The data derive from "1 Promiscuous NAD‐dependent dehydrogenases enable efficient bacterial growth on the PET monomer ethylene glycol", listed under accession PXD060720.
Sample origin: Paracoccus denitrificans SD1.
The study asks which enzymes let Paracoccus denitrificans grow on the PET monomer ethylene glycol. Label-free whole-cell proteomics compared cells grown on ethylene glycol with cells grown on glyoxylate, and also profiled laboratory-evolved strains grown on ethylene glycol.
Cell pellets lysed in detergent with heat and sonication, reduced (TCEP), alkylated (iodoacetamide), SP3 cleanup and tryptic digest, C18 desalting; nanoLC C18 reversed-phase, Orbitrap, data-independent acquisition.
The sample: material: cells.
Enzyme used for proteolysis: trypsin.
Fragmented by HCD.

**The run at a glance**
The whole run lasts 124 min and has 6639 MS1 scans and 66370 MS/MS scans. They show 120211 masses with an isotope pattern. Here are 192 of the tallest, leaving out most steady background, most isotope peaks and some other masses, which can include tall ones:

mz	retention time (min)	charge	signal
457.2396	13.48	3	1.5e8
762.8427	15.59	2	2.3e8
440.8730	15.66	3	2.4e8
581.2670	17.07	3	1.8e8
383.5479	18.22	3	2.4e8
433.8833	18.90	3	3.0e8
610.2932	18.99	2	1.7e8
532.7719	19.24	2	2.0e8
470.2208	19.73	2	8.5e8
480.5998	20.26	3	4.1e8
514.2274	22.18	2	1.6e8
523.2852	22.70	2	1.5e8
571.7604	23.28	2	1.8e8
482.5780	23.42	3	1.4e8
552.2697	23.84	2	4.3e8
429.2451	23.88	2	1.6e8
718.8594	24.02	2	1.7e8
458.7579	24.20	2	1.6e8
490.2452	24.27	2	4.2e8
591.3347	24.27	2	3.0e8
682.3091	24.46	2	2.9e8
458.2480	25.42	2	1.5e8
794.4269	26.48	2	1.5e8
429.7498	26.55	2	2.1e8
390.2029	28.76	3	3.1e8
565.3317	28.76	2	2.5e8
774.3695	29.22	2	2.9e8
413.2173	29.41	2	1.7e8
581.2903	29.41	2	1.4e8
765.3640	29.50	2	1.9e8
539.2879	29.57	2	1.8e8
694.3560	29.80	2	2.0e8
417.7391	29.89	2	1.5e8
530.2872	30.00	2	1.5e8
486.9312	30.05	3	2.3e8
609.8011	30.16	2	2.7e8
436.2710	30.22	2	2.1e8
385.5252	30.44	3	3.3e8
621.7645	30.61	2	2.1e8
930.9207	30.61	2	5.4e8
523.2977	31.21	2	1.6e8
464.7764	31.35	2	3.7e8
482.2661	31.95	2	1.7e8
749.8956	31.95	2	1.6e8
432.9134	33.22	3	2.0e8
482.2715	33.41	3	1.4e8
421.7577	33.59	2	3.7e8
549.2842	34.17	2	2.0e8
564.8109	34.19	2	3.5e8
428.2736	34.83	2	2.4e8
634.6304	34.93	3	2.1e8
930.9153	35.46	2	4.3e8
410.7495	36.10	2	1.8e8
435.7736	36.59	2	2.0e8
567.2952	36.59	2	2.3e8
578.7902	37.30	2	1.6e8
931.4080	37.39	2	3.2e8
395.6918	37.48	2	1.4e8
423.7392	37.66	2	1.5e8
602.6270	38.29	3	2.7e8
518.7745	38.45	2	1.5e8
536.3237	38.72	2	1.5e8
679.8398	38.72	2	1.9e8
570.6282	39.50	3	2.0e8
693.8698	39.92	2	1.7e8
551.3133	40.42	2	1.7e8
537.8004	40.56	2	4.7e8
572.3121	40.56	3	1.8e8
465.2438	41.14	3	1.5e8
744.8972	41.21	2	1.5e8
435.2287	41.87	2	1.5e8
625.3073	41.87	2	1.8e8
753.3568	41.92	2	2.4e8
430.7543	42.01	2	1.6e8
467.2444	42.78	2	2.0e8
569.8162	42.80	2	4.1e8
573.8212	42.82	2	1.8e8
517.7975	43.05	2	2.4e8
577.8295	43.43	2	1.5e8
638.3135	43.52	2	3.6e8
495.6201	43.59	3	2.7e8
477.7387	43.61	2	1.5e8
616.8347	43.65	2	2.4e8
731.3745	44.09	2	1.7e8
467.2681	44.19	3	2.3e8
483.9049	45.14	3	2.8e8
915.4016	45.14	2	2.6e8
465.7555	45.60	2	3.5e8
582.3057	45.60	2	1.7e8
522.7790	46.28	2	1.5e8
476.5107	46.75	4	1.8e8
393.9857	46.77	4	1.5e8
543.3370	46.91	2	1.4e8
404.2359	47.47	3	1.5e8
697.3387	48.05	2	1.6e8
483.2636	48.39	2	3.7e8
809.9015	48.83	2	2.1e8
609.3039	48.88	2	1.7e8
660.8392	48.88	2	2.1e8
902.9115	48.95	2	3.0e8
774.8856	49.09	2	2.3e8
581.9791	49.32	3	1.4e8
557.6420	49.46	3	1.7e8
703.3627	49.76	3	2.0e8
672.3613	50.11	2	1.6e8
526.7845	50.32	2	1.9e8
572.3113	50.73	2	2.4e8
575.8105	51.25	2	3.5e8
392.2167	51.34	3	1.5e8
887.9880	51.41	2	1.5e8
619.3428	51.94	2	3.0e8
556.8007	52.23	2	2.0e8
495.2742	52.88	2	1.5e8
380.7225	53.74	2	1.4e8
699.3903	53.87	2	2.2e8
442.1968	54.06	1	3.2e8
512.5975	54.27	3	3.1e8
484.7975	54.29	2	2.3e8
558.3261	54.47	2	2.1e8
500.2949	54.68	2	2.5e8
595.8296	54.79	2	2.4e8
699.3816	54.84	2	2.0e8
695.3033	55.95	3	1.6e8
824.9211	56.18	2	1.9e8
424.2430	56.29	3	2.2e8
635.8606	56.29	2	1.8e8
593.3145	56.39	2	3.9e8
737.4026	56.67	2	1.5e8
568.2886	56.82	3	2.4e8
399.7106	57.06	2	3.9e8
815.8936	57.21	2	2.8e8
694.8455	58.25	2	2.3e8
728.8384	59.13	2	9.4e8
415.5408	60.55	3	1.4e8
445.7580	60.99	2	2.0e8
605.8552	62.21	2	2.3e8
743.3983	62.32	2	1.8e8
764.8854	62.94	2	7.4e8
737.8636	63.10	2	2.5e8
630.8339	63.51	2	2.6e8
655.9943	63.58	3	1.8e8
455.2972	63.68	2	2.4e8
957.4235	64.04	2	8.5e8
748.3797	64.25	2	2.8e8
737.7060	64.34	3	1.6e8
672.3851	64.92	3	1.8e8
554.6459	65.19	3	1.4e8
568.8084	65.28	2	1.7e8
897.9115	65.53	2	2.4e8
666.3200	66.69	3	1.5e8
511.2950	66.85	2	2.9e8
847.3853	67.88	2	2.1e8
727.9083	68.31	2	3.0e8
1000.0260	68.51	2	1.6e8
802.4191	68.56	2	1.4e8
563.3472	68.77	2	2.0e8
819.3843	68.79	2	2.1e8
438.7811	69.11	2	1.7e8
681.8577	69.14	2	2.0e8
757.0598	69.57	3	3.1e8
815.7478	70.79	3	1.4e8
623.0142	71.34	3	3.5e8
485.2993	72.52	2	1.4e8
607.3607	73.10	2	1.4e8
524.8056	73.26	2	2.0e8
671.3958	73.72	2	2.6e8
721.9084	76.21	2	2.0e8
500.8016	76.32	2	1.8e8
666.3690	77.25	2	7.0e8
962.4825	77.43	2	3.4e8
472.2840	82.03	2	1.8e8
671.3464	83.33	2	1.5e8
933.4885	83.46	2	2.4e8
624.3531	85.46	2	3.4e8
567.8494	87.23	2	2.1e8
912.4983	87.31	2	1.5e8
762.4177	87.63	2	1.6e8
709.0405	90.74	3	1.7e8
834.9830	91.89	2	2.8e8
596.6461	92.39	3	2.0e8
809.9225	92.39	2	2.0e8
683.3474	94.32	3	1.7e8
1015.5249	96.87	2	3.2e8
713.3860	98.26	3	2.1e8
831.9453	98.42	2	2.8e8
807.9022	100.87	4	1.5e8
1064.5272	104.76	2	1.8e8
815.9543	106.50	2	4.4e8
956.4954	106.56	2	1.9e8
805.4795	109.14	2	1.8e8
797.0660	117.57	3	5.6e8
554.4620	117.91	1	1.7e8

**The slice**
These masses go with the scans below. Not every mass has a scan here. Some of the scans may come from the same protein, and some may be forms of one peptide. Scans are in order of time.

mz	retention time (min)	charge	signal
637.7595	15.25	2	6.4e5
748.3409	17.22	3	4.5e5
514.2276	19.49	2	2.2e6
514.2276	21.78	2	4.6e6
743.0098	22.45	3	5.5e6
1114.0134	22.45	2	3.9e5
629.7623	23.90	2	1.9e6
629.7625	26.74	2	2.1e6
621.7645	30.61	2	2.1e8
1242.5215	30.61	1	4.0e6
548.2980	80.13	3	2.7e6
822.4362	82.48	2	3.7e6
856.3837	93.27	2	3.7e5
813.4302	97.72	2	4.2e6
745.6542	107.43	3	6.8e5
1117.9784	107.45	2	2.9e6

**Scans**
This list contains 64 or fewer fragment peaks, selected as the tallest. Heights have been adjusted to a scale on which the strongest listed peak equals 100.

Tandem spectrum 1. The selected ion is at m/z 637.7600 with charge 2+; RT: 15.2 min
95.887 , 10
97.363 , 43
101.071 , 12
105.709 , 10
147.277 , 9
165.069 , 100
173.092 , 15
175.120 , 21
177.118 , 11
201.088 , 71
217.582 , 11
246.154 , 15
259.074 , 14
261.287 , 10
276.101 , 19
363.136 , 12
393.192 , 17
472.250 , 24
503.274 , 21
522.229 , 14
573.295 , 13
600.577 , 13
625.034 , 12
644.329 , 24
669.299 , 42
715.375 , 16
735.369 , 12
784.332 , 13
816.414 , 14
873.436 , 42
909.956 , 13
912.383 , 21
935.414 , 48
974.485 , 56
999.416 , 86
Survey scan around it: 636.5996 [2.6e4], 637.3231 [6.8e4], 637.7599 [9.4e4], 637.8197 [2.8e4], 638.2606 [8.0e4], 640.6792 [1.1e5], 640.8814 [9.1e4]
Interpreted peaks: y1 +R 175.120; y2 +A 246.154; y3 +M[Oxidation] 393.192; y4 +E 522.229; y5 +F 669.299; y6 +D 784.332; y7 +Q 912.383; y8 +S 999.416; b2 +M[Oxidation]Q 276.101; b3 +S 363.136; y8-CH4SO 935.414; b2-NH3 259.074; imm Q 101.071
Leading candidate: M[Oxidation]QSQDFEM[Oxidation]AR
Confidence: high
Probably mixed in: AEVTGTAATPAER (2+, m/z 637.32): b2 201.088; y4 472.250; y5 573.295; y7 715.375; y8 816.414; y9 873.436; y10 974.485

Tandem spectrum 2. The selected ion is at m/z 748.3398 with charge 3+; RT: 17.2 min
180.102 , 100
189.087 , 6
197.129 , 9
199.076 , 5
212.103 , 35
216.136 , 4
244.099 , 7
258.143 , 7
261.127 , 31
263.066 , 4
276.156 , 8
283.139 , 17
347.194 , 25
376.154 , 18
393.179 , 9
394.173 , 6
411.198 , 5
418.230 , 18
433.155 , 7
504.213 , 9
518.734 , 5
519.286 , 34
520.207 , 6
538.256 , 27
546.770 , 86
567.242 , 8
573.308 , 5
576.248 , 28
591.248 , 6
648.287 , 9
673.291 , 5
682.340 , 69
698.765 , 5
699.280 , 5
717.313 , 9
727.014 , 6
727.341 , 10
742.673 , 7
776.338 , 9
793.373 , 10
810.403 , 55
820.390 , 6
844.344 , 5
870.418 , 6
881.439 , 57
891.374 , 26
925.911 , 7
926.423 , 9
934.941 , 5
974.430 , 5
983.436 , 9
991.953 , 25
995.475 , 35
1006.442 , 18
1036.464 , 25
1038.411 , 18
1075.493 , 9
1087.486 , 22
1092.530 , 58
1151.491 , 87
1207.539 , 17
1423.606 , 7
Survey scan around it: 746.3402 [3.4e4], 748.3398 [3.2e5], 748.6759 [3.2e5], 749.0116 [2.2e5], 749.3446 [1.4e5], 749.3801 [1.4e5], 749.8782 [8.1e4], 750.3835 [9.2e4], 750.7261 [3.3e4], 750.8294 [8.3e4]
Interpreted peaks: y2 +EK 276.156; y3 +A 347.194; y4 +A 418.230; y5 +T 519.286; y6 +Y 682.340; y7 +Q 810.403; y8 +A 881.439; y9 +N 995.475; y10 +P 1092.530; y10++ 546.770; y16++ 870.418; y18++ +DQ 991.953; b2 +LM[Oxidation] 261.127; b3 +D 376.154; b4 +Q 504.213; b5 +S 591.248; b7 +KT 820.390; b9 +SE 1036.464; b9++ 518.734; b10 +D 1151.491; b10++ 576.248; b13++ +PNA 717.313; y2-H2O 258.143; y7-NH3 793.373; y10-NH3 1075.493; y10-NH3++ 538.256; y18-NH3++ 983.436; b2-CH4SO 197.129; b10-CH4SO 1087.486; b10-H2O++ 567.242; b12-NH3++ 673.291; precursor-CH4SO+++ 727.014; precursor-NH3+++ 742.673; int. TS 189.087; int. PN 212.103; int. SK 216.136; int. PNA 283.139; int. QYT 393.179; int. PNAQ 411.198; int. TSED 433.155
Leading candidate: LM[Oxidation]DQSKTSEDPNAQYTAAEK
Confidence: high

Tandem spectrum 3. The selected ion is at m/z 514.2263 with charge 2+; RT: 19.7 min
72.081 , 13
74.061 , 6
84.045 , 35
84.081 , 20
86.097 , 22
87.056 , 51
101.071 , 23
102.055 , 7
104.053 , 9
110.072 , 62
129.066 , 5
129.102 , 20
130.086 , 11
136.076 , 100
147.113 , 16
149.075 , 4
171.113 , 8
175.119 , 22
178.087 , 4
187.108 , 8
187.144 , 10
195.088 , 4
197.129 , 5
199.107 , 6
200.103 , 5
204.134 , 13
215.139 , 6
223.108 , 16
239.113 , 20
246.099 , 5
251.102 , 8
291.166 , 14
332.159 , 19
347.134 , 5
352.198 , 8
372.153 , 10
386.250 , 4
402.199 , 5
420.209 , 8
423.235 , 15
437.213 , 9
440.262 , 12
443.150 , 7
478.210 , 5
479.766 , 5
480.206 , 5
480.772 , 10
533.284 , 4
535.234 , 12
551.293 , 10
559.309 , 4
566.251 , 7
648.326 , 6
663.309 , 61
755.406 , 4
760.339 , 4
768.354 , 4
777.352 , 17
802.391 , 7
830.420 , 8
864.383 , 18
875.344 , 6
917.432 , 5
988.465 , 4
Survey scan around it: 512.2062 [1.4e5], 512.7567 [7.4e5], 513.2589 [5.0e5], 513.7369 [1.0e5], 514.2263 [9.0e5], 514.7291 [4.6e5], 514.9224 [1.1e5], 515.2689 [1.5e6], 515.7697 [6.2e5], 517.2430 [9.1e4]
Interpreted peaks: y1 +R 175.119; y3 +FD 437.213; y4 +E 566.251; y5 +P 663.309; y5++ 332.159; y6 +N 777.352; y7 +S 864.383; b2 +YS 251.102; b3-H2O 347.134; a2 223.108; imm E-H2O 84.045; imm N 87.056; imm E 102.055; imm Y 136.076
Leading candidate: YSNPEFDR
Confidence: high

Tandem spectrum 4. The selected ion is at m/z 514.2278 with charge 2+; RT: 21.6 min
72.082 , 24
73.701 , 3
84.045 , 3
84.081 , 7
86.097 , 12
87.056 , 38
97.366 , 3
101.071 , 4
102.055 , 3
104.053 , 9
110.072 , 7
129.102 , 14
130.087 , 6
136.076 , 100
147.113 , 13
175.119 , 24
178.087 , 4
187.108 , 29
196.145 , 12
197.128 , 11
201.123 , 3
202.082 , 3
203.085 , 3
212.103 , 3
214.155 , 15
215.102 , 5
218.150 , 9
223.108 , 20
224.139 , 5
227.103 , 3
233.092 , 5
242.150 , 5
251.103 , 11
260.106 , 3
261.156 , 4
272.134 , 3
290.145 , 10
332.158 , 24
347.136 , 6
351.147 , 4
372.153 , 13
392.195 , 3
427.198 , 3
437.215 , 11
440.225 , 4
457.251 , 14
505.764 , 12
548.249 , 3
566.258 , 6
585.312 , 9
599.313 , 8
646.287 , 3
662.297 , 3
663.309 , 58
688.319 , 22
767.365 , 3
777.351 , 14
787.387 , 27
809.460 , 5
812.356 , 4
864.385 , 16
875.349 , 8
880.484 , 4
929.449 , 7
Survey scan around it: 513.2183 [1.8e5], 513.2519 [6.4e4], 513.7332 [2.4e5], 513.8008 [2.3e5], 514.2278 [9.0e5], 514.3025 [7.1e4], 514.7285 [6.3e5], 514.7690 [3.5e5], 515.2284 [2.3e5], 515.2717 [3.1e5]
The same precursor as scan 3, but 2 min later. Shared peaks include scan 3's b2, y1, y3, y4, y5, y5++, y6 and y7.
Interpreted peaks: y1 +R 175.119; y2 +D 290.145; y3 +F 437.215; y4 +E 566.258; y5 +P 663.309; y5++ 332.158; y6 +N 777.351; y7 +S 864.385; b2 +YS 251.103; y2-H2O 272.134; y4-H2O 548.249; y5-NH3 646.287; b2-H2O 233.092; b3-H2O 347.136; a2 223.108; int. SN 202.082; int. NP 212.103; int. PE 227.103; imm E-H2O 84.045; imm N 87.056; imm E 102.055; imm Y 136.076
Leading candidate: YSNPEFDR
Confidence: high

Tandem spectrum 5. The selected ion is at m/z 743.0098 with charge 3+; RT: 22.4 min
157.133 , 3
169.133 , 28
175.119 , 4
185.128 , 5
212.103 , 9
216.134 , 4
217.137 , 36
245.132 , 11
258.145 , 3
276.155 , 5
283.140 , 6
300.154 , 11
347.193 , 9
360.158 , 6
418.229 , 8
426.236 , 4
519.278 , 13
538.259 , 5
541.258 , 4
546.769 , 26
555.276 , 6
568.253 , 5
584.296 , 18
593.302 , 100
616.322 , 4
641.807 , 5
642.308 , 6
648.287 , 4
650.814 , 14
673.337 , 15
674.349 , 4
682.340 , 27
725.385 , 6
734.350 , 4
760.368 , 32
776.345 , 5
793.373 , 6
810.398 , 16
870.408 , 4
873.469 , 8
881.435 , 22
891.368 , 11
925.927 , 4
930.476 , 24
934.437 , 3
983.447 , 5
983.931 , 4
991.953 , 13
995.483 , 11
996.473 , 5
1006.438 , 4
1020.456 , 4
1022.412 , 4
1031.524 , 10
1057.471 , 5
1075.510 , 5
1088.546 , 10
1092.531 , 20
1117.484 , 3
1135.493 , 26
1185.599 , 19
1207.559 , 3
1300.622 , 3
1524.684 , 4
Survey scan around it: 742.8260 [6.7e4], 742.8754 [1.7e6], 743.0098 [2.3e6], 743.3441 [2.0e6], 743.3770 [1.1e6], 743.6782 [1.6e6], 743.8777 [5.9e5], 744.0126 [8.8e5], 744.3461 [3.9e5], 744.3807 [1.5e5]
Relative to scan 2, the neutral mass is about 15.99 Da lighter. Shared peaks include that scan's y6, y7, y8, y9, y10, y10++, y16++ and y18++. Moved by the same mass, divided by the ion's charge: that scan's b2 to 245.132, b3 to 360.158, b10 to 1135.493, b10++ to 568.253.
Interpreted peaks: y2 +EK 276.155; y3 +A 347.193; y4 +A 418.229; y5 +T 519.278; y6 +Y 682.340; y7 +Q 810.398; y8 +A 881.435; y9 +N 995.483; y10 +P 1092.531; y10++ 546.769; y11 +D 1207.559; y14 +TSE 1524.684; y16++ +SK 870.408; y17++ +Q 934.437; y18++ +D 991.953; y19++ +M 1057.471; b2 +LM 245.132; b3 +D 360.158; b10 1135.493; b10++ 568.253; y2-H2O 258.145; y7-NH3 793.373; y10-NH3 1075.510; y10-NH3++ 538.259; y17-NH3++ 925.927; y18-NH3++ 983.447; b10-H2O 1117.484; a2 217.137; int. PN 212.103; int. SK 216.134; int. PNA 283.140
Leading candidate: LMDQSKTSEDPNAQYTAAEK
Confidence: high

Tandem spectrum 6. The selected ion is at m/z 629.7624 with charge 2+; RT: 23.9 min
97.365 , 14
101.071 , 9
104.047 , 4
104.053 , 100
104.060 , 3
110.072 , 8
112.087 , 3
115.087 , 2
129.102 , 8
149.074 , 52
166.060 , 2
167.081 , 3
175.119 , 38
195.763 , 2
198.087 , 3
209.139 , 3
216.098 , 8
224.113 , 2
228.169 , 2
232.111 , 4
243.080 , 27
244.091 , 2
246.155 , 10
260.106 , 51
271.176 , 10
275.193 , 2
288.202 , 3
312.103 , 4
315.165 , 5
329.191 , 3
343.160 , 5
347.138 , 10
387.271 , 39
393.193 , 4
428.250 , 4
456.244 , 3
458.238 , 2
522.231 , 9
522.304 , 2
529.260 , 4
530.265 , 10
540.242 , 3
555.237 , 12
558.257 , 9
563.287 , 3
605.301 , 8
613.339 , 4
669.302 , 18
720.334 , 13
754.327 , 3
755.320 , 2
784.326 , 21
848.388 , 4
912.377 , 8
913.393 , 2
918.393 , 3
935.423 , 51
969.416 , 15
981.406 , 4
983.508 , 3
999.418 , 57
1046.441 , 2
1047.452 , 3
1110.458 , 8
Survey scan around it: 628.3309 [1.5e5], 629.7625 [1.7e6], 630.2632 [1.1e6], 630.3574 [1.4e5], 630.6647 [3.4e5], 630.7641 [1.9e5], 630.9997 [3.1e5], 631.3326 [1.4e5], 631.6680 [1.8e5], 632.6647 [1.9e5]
Compared with scan 1, this peptide measures about 16.00 Da lighter. Shared peaks include scan 1's y1, y2, y3, y4, y5, y6, y7 and y8. Moved by the same mass: that scan's b2 to 260.106, b3 to 347.138.
Interpreted peaks: y1 +R 175.119; y2 +A 246.155; y3 +M[Oxidation] 393.193; y4 +E 522.231; y5 +F 669.302; y6 +D 784.326; y7 +Q 912.377; y8 +S 999.418; b2 +MQ 260.106; b3 +S 347.138; y3-CH4SO 329.191; y4-CH4SO 458.238; y5-CH4SO 605.301; y6-CH4SO 720.334; y7-CH4SO 848.388; y8-CH4SO 935.423; y8-H2O 981.406; y9-NH3 1110.458; y9-H2O++ 555.237; b2-NH3 243.080; a2 232.111; int. QS-H2O 198.087; int. QS 216.098; int. QD 244.091; imm Q 101.071; imm M 104.053; imm R-NH3 112.087
Leading candidate: MQSQDFEM[Oxidation]AR
Confidence: high

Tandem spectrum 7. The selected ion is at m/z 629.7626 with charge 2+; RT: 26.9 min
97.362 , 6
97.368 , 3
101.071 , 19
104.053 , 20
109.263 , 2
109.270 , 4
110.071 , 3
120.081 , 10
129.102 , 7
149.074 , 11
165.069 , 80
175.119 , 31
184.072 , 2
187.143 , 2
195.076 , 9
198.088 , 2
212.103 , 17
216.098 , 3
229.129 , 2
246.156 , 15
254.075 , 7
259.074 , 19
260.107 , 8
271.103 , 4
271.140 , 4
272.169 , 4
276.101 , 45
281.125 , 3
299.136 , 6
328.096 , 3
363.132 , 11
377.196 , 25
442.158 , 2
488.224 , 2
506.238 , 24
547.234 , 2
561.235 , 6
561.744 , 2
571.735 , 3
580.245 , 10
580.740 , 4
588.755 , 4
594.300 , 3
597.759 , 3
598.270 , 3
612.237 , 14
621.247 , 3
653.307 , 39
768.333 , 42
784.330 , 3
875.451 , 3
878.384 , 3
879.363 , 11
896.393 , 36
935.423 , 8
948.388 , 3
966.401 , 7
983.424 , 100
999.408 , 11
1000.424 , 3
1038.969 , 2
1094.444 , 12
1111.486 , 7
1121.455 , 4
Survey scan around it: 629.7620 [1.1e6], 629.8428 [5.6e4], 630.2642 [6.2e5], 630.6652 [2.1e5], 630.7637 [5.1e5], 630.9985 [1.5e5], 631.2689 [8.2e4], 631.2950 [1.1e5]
Compared with scan 1, the neutral mass is about 15.99 Da lighter. The peaks in common include that scan's b2, b3, y1 and y2. Shifted by that mass: scan 1's y3 to 377.196, y4 to 506.238, y5 to 653.307, y6 to 768.333, y7 to 896.393.
Interpreted peaks: y1 +R 175.119; y2 +A 246.156; y3 +M 377.196; y4 +E 506.238; y5 +F 653.307; y6 +D 768.333; y7 +Q 896.393; y8 +S 983.424; y9 +Q 1111.486; b2 +M[Oxidation]Q 276.101; b3 +S 363.132; y2-NH3 229.129; y4-H2O 488.224; y7-H2O 878.384; y7-NH3 879.363; y8-NH3 966.401; y9-H2O++ 547.234; b2-CH4SO 212.103; b2-NH3 259.074; b3-CH4SO 299.136; precursor-CH4SO++ 597.759; precursor-NH3++ 621.247; int. QS-H2O 198.088; int. QS 216.098; imm Q 101.071; imm M 104.053; imm F 120.081
Leading candidate: M[Oxidation]QSQDFEMAR
Confidence: high

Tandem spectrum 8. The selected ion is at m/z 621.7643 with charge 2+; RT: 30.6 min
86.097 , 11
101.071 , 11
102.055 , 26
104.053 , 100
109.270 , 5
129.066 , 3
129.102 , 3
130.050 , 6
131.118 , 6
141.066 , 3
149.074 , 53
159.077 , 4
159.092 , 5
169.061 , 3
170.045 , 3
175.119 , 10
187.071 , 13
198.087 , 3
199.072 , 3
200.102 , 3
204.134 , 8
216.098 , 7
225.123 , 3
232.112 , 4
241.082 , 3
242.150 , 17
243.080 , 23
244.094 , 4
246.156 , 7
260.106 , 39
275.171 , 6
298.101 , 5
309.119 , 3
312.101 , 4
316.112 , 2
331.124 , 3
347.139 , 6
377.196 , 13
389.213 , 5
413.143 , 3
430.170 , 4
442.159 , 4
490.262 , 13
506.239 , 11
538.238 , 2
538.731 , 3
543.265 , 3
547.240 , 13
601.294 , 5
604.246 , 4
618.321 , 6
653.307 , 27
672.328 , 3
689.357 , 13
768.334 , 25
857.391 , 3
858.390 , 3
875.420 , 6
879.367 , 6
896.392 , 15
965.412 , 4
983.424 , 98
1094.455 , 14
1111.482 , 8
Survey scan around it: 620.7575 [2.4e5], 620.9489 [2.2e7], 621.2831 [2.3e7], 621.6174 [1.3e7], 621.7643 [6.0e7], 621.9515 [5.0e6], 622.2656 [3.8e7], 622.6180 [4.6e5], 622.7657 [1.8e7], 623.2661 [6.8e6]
Relative to scan 6, this peptide measures about 16.00 Da lighter. Shared peaks include that scan's b2, b3, y1 and y2. Moved by the same mass: that scan's y3 to 377.196, y4 to 506.239, y5 to 653.307, y6 to 768.334, y7 to 896.392.
Interpreted peaks: y1 +R 175.119; y2 +A 246.156; y3 +M 377.196; y4 +E 506.239; y5 +F 653.307; y6 +D 768.334; y7 +Q 896.392; y8 +S 983.424; y9 +Q 1111.482; b2 +MQ 260.106; b3 +S 347.139; y7-NH3 879.367; y8-H2O 965.412; y9-NH3 1094.455; y9-H2O++ 547.240; b2-NH3 243.080; a2 232.112; int. QS-H2O 198.087; int. QS 216.098; int. QD 244.094; int. SQD 331.124; imm Q 101.071; imm E 102.055; imm M 104.053
Leading candidate: MQSQDFEMAR
Confidence: high
Probably mixed in: LQWDQGEEGEAQTNAGK (3+, m/z 620.95): y2 204.134; b2 242.150; y3 275.171; y4 389.213; y5 490.262; y6 618.321; y7 689.357; y9 875.420

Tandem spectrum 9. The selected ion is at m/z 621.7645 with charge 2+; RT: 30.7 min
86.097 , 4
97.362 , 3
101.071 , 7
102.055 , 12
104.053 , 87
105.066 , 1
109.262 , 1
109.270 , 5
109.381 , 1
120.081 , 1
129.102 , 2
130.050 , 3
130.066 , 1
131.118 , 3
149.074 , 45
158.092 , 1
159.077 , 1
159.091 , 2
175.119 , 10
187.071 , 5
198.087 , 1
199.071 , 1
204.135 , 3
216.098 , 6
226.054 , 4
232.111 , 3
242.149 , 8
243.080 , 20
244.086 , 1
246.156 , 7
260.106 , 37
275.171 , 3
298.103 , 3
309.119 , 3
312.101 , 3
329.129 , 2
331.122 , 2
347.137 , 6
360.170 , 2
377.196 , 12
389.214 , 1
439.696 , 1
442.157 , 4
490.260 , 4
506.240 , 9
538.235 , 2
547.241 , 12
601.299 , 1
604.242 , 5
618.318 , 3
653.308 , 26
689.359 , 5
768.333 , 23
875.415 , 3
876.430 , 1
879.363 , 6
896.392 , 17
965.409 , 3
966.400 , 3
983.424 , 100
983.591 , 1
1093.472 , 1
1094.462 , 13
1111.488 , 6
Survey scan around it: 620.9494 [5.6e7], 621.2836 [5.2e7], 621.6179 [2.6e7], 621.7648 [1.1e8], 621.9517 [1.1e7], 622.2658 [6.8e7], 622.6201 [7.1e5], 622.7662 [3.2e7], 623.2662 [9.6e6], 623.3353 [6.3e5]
The same precursor as scan 8 and at about the same time. The peaks in common include that scan's y2, y3, y4, y5, y6, y7, y8 and y9.
Interpreted peaks: y1 +R 175.119; y2 +A 246.156; y3 +M 377.196; y4 +E 506.240; y5 +F 653.308; y6 +D 768.333; y7 +Q 896.392; y8 +S 983.424; y9 +Q 1111.488; b2 +MQ 260.106; b3 +S 347.137; y1-NH3 158.092; y3-NH3 360.170; y7-NH3 879.363; y7-H2O++ 439.696; y8-H2O 965.409; y8-NH3 966.400; y9-H2O 1093.472; y9-NH3 1094.462; y9-H2O++ 547.241; b2-NH3 243.080; b3-H2O 329.129; a2 232.111; int. QS-H2O 198.087; int. QS 216.098; int. SQD 331.122; imm Q 101.071; imm E 102.055; imm M 104.053; imm F 120.081
Leading candidate: MQSQDFEMAR
Confidence: high
Probably mixed in: LQWDQGEEGEAQTNAGK (3+, m/z 620.95): y2 204.135; b2 242.149; y3 275.171; y4 389.214; y5 490.260; y6 618.318; y7 689.359

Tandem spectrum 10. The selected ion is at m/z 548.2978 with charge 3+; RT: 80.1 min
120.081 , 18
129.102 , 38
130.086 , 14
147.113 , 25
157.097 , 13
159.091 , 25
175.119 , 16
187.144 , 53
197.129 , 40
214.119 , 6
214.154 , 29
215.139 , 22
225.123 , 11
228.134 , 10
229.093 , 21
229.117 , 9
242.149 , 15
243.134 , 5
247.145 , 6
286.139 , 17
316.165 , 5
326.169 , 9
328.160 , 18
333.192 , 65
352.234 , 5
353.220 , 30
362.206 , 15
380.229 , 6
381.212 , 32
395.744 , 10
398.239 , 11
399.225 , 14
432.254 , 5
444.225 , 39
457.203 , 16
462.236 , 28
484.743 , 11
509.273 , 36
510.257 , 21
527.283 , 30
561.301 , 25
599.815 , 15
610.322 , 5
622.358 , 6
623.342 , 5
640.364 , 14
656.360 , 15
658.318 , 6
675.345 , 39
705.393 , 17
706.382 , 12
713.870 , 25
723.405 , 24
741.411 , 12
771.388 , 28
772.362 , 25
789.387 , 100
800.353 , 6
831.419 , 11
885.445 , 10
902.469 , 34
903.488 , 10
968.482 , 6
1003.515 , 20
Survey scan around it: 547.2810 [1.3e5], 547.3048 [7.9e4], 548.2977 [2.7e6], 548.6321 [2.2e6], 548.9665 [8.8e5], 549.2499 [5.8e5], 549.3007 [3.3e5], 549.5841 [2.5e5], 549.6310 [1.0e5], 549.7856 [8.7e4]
Interpreted peaks: y1 +K 147.113; y2 +W 333.192; y3 +E 462.236; y4 +V 561.301; y5 +N 675.345; y6 +N 789.387; y7 +L 902.469; y8 +T 1003.515; b2 +QI 242.149; b4 +GV 398.239; b5 +E 527.283; b6 +L 640.364; b7 +T 741.411; y1-H2O 129.102; y1-NH3 130.086; y2-NH3 316.165; y3-H2O 444.225; y5-NH3 658.318; y6-NH3 772.362; y7-NH3 885.445; b2-NH3 225.123; b4-H2O 380.229; b4-NH3 381.212; b5-H2O 509.273; b5-NH3 510.257; b6-H2O 622.358; b6-NH3 623.342; b7-H2O 723.405; a2 214.154; int. GV 157.097; int. LT-CO 187.144; int. LT-H2O 197.129; int. NV 214.119; int. LT 215.139; int. LN 228.134; int. NN 229.093; int. VE 229.117; int. EL 243.134; int. GVE 286.139; int. NNV 328.160; int. IGVE 399.225; int. NNVE 457.203; imm W 159.091
Leading candidate: QIGVELTLNNVEWK
Confidence: high

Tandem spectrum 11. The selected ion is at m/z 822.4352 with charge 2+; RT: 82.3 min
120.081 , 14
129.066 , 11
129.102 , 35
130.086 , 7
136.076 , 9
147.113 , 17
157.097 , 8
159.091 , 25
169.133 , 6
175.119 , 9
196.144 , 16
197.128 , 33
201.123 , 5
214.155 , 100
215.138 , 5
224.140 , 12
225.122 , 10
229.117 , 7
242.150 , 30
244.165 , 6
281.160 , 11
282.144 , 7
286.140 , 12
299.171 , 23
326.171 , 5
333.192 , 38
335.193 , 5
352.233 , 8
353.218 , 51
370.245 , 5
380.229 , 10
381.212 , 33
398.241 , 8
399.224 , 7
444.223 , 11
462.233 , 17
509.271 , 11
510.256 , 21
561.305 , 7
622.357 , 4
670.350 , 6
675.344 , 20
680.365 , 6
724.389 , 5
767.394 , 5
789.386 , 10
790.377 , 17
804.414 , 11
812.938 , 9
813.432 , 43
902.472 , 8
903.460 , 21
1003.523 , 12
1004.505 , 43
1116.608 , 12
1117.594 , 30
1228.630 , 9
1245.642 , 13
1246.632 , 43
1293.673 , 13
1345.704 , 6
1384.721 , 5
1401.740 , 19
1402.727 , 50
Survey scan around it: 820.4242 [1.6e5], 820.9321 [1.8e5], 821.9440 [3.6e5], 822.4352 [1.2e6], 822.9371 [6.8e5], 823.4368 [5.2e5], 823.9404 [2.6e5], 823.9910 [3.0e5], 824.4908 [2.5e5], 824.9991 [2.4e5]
Compared with scan 10, this peptide measures about 0.98 Da heavier. Recurring here: scan 10's b2, b4, y1, y2, y3, y4 and y5. Moved by the same mass: that scan's y6 to 790.377, y7 to 903.460, y8 to 1004.505.
Interpreted peaks: y1 +K 147.113; y2 +W 333.192; y3 +E 462.233; y4 +V 561.305; y5 +N 675.344; y6 +N[Deamidated] 790.377; y7 +L 903.460; y8 +T 1004.505; y9 +L 1117.594; y10 +E 1246.632; y11 +V 1345.704; y12 +G 1402.727; b2 +QI 242.150; b3 +G 299.171; b4 +V 398.241; y1-H2O 129.102; y1-NH3 130.086; y3-H2O 444.223; y10-H2O 1228.630; y12-H2O 1384.721; b2-H2O 224.140; b2-NH3 225.122; b3-H2O 281.160; b3-NH3 282.144; b4-H2O 380.229; b4-NH3 381.212; b5-H2O 509.271; b5-NH3 510.256; b6-H2O 622.357; b7-NH3 724.389; b12-H2O 1293.673; a2 214.155; a4 370.245; precursor-H2O++ 813.432; int. GV 157.097; int. LT-H2O 197.128; int. VE-CO 201.123; int. LT 215.138; int. VE 229.117; int. GVE 286.140; int. IGVE 399.224; imm W 159.091
Leading candidate: QIGVELTLN[Deamidated]NVEWK
Confidence: fairly high

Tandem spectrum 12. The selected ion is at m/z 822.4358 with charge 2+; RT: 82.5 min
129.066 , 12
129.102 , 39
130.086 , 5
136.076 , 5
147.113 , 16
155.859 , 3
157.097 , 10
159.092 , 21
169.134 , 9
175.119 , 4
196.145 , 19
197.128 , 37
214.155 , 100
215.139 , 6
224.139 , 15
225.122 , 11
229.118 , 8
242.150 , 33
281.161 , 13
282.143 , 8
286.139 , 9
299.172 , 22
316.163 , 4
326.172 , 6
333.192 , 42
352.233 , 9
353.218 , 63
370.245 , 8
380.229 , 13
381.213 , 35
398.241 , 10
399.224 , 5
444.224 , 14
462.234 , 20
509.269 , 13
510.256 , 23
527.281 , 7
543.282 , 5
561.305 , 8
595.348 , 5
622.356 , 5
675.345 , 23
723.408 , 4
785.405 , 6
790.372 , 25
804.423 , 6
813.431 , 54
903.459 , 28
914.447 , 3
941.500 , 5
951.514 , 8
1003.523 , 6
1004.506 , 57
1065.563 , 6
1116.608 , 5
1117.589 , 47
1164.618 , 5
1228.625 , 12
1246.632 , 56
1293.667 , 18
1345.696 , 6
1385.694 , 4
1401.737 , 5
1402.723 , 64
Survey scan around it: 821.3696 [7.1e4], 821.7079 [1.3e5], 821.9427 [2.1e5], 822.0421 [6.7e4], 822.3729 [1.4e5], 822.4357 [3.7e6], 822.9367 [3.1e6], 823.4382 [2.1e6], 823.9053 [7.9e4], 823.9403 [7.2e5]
The same precursor as scan 11 and at about the same time. Recurring here: scan 11's y5, y6, y7, y8, y9, y10, y11 and y12.
Interpreted peaks: y1 +K 147.113; y2 +W 333.192; y3 +E 462.234; y4 +V 561.305; y5 +N 675.345; y6 +N[Deamidated] 790.372; y7 +L 903.459; y8 +T 1004.506; y9 +L 1117.589; y10 +E 1246.632; y11 +V 1345.696; y12 +G 1402.723; b2 +QI 242.150; b3 +G 299.172; b4 +V 398.241; b5 +E 527.281; y1-H2O 129.102; y1-NH3 130.086; y2-NH3 316.163; y3-H2O 444.224; y10-H2O 1228.625; y12-NH3 1385.694; b2-H2O 224.139; b2-NH3 225.122; b3-H2O 281.161; b3-NH3 282.143; b4-H2O 380.229; b4-NH3 381.213; b5-H2O 509.269; b5-NH3 510.256; b6-H2O 622.356; b7-H2O 723.408; b9-H2O 951.514; b10-H2O 1065.563; b11-H2O 1164.618; b12-H2O 1293.667; a2 214.155; a4 370.245; precursor-H2O++ 813.431; int. GV 157.097; int. LT-H2O 197.128; int. LT 215.139; int. VE 229.118; int. GVE 286.139; int. IGVE 399.224; imm W 159.092
Leading candidate: QIGVELTLN[Deamidated]NVEWK
Confidence: fairly high

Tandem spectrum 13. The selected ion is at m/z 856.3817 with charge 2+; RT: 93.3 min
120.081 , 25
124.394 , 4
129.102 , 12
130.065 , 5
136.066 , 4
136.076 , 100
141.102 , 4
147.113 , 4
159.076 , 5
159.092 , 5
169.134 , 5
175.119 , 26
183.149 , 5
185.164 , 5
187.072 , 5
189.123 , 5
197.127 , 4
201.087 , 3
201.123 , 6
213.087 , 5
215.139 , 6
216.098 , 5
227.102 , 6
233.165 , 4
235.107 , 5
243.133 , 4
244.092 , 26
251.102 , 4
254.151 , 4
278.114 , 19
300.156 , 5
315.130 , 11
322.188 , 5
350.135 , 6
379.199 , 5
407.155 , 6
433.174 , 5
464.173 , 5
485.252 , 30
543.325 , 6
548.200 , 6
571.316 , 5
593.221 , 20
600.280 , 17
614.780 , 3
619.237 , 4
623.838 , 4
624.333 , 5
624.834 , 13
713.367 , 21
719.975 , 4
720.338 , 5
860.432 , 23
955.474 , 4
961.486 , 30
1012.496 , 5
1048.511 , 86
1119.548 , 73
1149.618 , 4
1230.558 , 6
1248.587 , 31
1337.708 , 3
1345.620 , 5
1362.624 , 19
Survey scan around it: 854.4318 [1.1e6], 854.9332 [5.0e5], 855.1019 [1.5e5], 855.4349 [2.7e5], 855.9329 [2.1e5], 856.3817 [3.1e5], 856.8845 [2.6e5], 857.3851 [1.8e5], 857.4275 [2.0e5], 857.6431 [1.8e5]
Interpreted peaks: y1 +R 175.119; y2 +F 322.188; y3 +Y 485.252; y4 +D 600.280; y5 +L 713.367; y6 +F 860.432; y7 +T 961.486; y8 +S 1048.511; y9 +A 1119.548; y10 +E 1248.587; y11 +N 1362.624; b2 +AD 187.072; b3 +Y 350.135; b4 +N 464.173; b5 +E 593.221; y11-NH3 1345.620; a2 159.076; int. EA 201.087; int. NE-CO 216.098; int. NE 244.092; int. YN 278.114; int. NEA 315.130; int. YNE 407.155; imm F 120.081; imm Y 136.076
Leading candidate: ADYNEASTFLDYFR
Confidence: high

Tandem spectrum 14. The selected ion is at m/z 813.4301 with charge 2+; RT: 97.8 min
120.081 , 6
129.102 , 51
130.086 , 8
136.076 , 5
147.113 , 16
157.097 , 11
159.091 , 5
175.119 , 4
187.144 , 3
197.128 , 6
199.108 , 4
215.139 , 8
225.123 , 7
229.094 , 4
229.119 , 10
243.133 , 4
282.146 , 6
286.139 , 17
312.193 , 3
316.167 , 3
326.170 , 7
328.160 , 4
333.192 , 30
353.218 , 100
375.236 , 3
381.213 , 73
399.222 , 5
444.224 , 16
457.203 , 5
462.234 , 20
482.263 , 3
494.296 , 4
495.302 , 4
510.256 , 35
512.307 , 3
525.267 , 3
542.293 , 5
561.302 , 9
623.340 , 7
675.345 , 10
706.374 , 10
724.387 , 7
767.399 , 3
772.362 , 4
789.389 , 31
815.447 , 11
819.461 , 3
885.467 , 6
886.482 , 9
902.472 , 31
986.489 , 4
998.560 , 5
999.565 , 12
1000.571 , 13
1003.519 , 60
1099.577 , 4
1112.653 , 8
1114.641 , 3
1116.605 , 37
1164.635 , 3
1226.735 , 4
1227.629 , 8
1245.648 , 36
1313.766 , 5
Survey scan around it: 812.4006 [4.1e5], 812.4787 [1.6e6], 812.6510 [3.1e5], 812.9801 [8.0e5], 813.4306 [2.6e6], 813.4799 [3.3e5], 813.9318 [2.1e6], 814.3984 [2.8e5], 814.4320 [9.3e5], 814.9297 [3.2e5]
Relative to scan 10, this peptide measures about 17.03 Da lighter. Recurring here: that scan's y1, y2, y3, y4, y5, y6, y7 and y8. Moved by the same mass: scan 10's b2 to 225.123, b4 to 381.213, b5 to 510.256, b6 to 623.340, b7 to 724.387.
Interpreted peaks: y1 +K 147.113; y2 +W 333.192; y3 +E 462.234; y4 +V 561.302; y5 +N 675.345; y6 +N 789.389; y7 +L 902.472; y8 +T 1003.519; y9 +L 1116.605; y10 +E 1245.648; b2 +[Gln->pyro-Glu]-QI 225.123; b3 +G 282.146; b4 +V 381.213; b5 +E 510.256; b6 +L 623.340; b7 +T 724.387; b11 1164.635; y1-H2O 129.102; y1-NH3 130.086; y2-NH3 316.167; y3-H2O 444.224; y6-NH3 772.362; y8-NH3 986.489; y9-NH3 1099.577; y10-H2O 1227.629; b7-H2O 706.374; b8-H2O 819.461; a2 197.128; a4 353.218; a5 482.263; int. GV 157.097; int. LT-CO 187.144; int. LT 215.139; int. NN 229.094; int. VE 229.119; int. EL 243.133; int. GVE 286.139; int. NNV 328.160; int. NNVE 457.203; imm W 159.091
Leading candidate: [Gln->pyro-Glu]-QIGVELTLNNVEWK
Confidence: high
Probably mixed in: TPLSLILAPNIDLSR (2+, m/z 811.98): y1 175.119; b2 199.108; b3 312.193; y3 375.236; b4 399.222; b5 512.307; y9 998.560

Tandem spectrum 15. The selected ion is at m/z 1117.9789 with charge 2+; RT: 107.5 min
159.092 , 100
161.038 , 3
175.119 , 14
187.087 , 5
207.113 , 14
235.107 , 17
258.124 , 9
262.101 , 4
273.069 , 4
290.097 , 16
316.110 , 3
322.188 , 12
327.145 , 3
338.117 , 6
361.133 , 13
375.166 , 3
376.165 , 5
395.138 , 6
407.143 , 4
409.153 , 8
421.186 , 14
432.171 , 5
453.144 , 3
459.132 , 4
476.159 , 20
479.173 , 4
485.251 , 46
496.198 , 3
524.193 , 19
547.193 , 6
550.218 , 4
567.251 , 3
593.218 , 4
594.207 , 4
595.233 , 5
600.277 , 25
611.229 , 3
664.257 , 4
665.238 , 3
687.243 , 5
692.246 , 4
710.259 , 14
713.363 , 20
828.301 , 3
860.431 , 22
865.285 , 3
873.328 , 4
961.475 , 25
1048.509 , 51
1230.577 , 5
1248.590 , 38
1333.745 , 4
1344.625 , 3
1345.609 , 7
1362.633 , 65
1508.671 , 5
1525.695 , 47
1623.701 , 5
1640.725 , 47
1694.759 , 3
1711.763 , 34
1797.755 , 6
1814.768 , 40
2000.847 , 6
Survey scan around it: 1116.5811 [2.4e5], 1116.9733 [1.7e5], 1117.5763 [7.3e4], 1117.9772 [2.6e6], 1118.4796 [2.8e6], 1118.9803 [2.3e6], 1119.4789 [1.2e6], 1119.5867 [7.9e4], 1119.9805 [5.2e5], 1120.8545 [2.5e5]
Against scan 13, the neutral mass is about 523.19 Da heavier. Shared peaks include that scan's y3, y4, y5, y6, y7, y8, y10 and y11. Shifted by that mass: scan 13's b2 to 710.259 (b6 here), b3 to 873.328 (b7 here).
Interpreted peaks: y1 +R 175.119; y2 +F 322.188; y3 +Y 485.251; y4 +D 600.277; y5 +L 713.363; y6 +F 860.431; y7 +T 961.475; y8 +S 1048.509; y10 +EA 1248.590; y11 +N 1362.633; y12 +Y 1525.695; y13 +D 1640.725; y14 +A 1711.763; y15 +C 1814.768; y16 +W 2000.847; b2 +YA 235.107; b3 +W 421.186; b4 +C 524.193; b5 +A 595.233; b6 +D 710.259; b7 +Y 873.328; y10-H2O 1230.577; y11-H2O 1344.625; y11-NH3 1345.609; y12-NH3 1508.671; y13-NH3 1623.701; y15-NH3 1797.755; b6-H2O 692.246; a2 207.113; a4 496.198; int. AW 258.124; int. WC-CO 262.101; int. WC 290.097; int. AWC 361.133; int. AWCA 432.171; int. CADY 453.144; int. WCAD 476.159; imm W 159.092
Leading candidate: YAWCADYNEASTFLDYFR
Confidence: fairly high

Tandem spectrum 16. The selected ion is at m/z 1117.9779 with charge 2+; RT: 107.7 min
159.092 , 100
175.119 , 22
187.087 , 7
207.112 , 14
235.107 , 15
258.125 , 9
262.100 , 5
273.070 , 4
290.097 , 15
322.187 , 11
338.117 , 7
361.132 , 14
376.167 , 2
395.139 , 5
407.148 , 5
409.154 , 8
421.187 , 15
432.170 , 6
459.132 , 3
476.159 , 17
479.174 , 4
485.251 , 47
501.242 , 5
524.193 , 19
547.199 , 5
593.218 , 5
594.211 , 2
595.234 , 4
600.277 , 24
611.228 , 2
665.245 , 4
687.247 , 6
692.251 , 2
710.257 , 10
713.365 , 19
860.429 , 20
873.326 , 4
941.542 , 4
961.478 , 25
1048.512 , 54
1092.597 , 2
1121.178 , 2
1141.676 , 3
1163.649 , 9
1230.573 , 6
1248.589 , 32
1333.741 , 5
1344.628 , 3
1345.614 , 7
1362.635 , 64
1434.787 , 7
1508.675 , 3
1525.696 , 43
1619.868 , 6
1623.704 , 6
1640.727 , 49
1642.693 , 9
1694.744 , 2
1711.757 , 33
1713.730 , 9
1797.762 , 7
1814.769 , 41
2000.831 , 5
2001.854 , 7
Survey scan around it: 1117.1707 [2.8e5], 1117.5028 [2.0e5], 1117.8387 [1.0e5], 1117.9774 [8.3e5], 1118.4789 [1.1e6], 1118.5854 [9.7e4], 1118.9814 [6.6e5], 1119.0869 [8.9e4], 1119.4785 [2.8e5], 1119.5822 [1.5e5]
Same precursor as scan 15 and at about the same time. Shared peaks include scan 15's y8, y10, y11, y12, y13, y14, y15 and y16.
Interpreted peaks: y1 +R 175.119; y2 +F 322.187; y3 +Y 485.251; y4 +D 600.277; y5 +L 713.365; y6 +F 860.429; y7 +T 961.478; y8 +S 1048.512; y10 +EA 1248.589; y11 +N 1362.635; y12 +Y 1525.696; y13 +D 1640.727; y14 +A 1711.757; y15 +C 1814.769; y16 +W 2000.831; b2 +YA 235.107; b3 +W 421.187; b4 +C 524.193; b5 +A 595.234; b6 +D 710.257; b7 +Y 873.326; y10-H2O 1230.573; y11-H2O 1344.628; y11-NH3 1345.614; y12-NH3 1508.675; y13-NH3 1623.704; y14-NH3 1694.744; b6-H2O 692.251; a2 207.112; int. AW 258.125; int. WC-CO 262.100; int. WC 290.097; int. AWC 361.132; int. AWCA 432.170; int. WCAD 476.159; imm W 159.092
Leading candidate: YAWCADYNEASTFLDYFR
Confidence: fairly high

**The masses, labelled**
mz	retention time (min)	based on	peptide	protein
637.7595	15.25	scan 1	M[Oxidation]QSQDFEM[Oxidation]AR	Extracellular solute-binding protein, family 5 (A1B1N9)
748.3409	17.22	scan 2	LM[Oxidation]DQSKTSEDPNAQYTAAEK	Extracellular solute-binding protein, family 5 (A1B1N9)
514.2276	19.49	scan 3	YSNPEFDR	Extracellular solute-binding protein, family 5 (A1B1N9)
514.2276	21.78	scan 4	YSNPEFDR	Extracellular solute-binding protein, family 5 (A1B1N9)
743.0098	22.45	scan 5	LMDQSKTSEDPNAQYTAAEK	Extracellular solute-binding protein, family 5 (A1B1N9)
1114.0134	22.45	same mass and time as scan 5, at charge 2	LMDQSKTSEDPNAQYTAAEK	Extracellular solute-binding protein, family 5 (A1B1N9)
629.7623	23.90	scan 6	MQSQDFEM[Oxidation]AR	Extracellular solute-binding protein, family 5 (A1B1N9)
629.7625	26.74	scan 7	M[Oxidation]QSQDFEMAR	Extracellular solute-binding protein, family 5 (A1B1N9)
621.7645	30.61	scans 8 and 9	MQSQDFEMAR	Extracellular solute-binding protein, family 5 (A1B1N9)
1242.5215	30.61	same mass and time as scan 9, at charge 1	MQSQDFEMAR	Extracellular solute-binding protein, family 5 (A1B1N9)
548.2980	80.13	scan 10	QIGVELTLNNVEWK	Extracellular solute-binding protein, family 5 (A1B1N9)
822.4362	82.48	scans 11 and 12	QIGVELTLN[Deamidated]NVEWK	Extracellular solute-binding protein, family 5 (A1B1N9)
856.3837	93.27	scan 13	ADYNEASTFLDYFR	Extracellular solute-binding protein, family 5 (A1B1N9)
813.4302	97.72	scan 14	[Gln->pyro-Glu]-QIGVELTLNNVEWK	Extracellular solute-binding protein, family 5 (A1B1N9)
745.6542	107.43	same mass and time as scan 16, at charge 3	YAWCADYNEASTFLDYFR	Extracellular solute-binding protein, family 5 (A1B1N9)
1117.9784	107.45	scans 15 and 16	YAWCADYNEASTFLDYFR	Extracellular solute-binding protein, family 5 (A1B1N9)

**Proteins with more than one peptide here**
- Scans 1, 2, 3, 4, 5, 6, 7, 8, 9, 10, 11, 12, 13, 14, 15 and 16: 6 peptides of Extracellular solute-binding protein, family 5 (Pden_1328, A1B1N9). These scans cover residues 406-419, 425-452 and 461-488 of its 534 residues.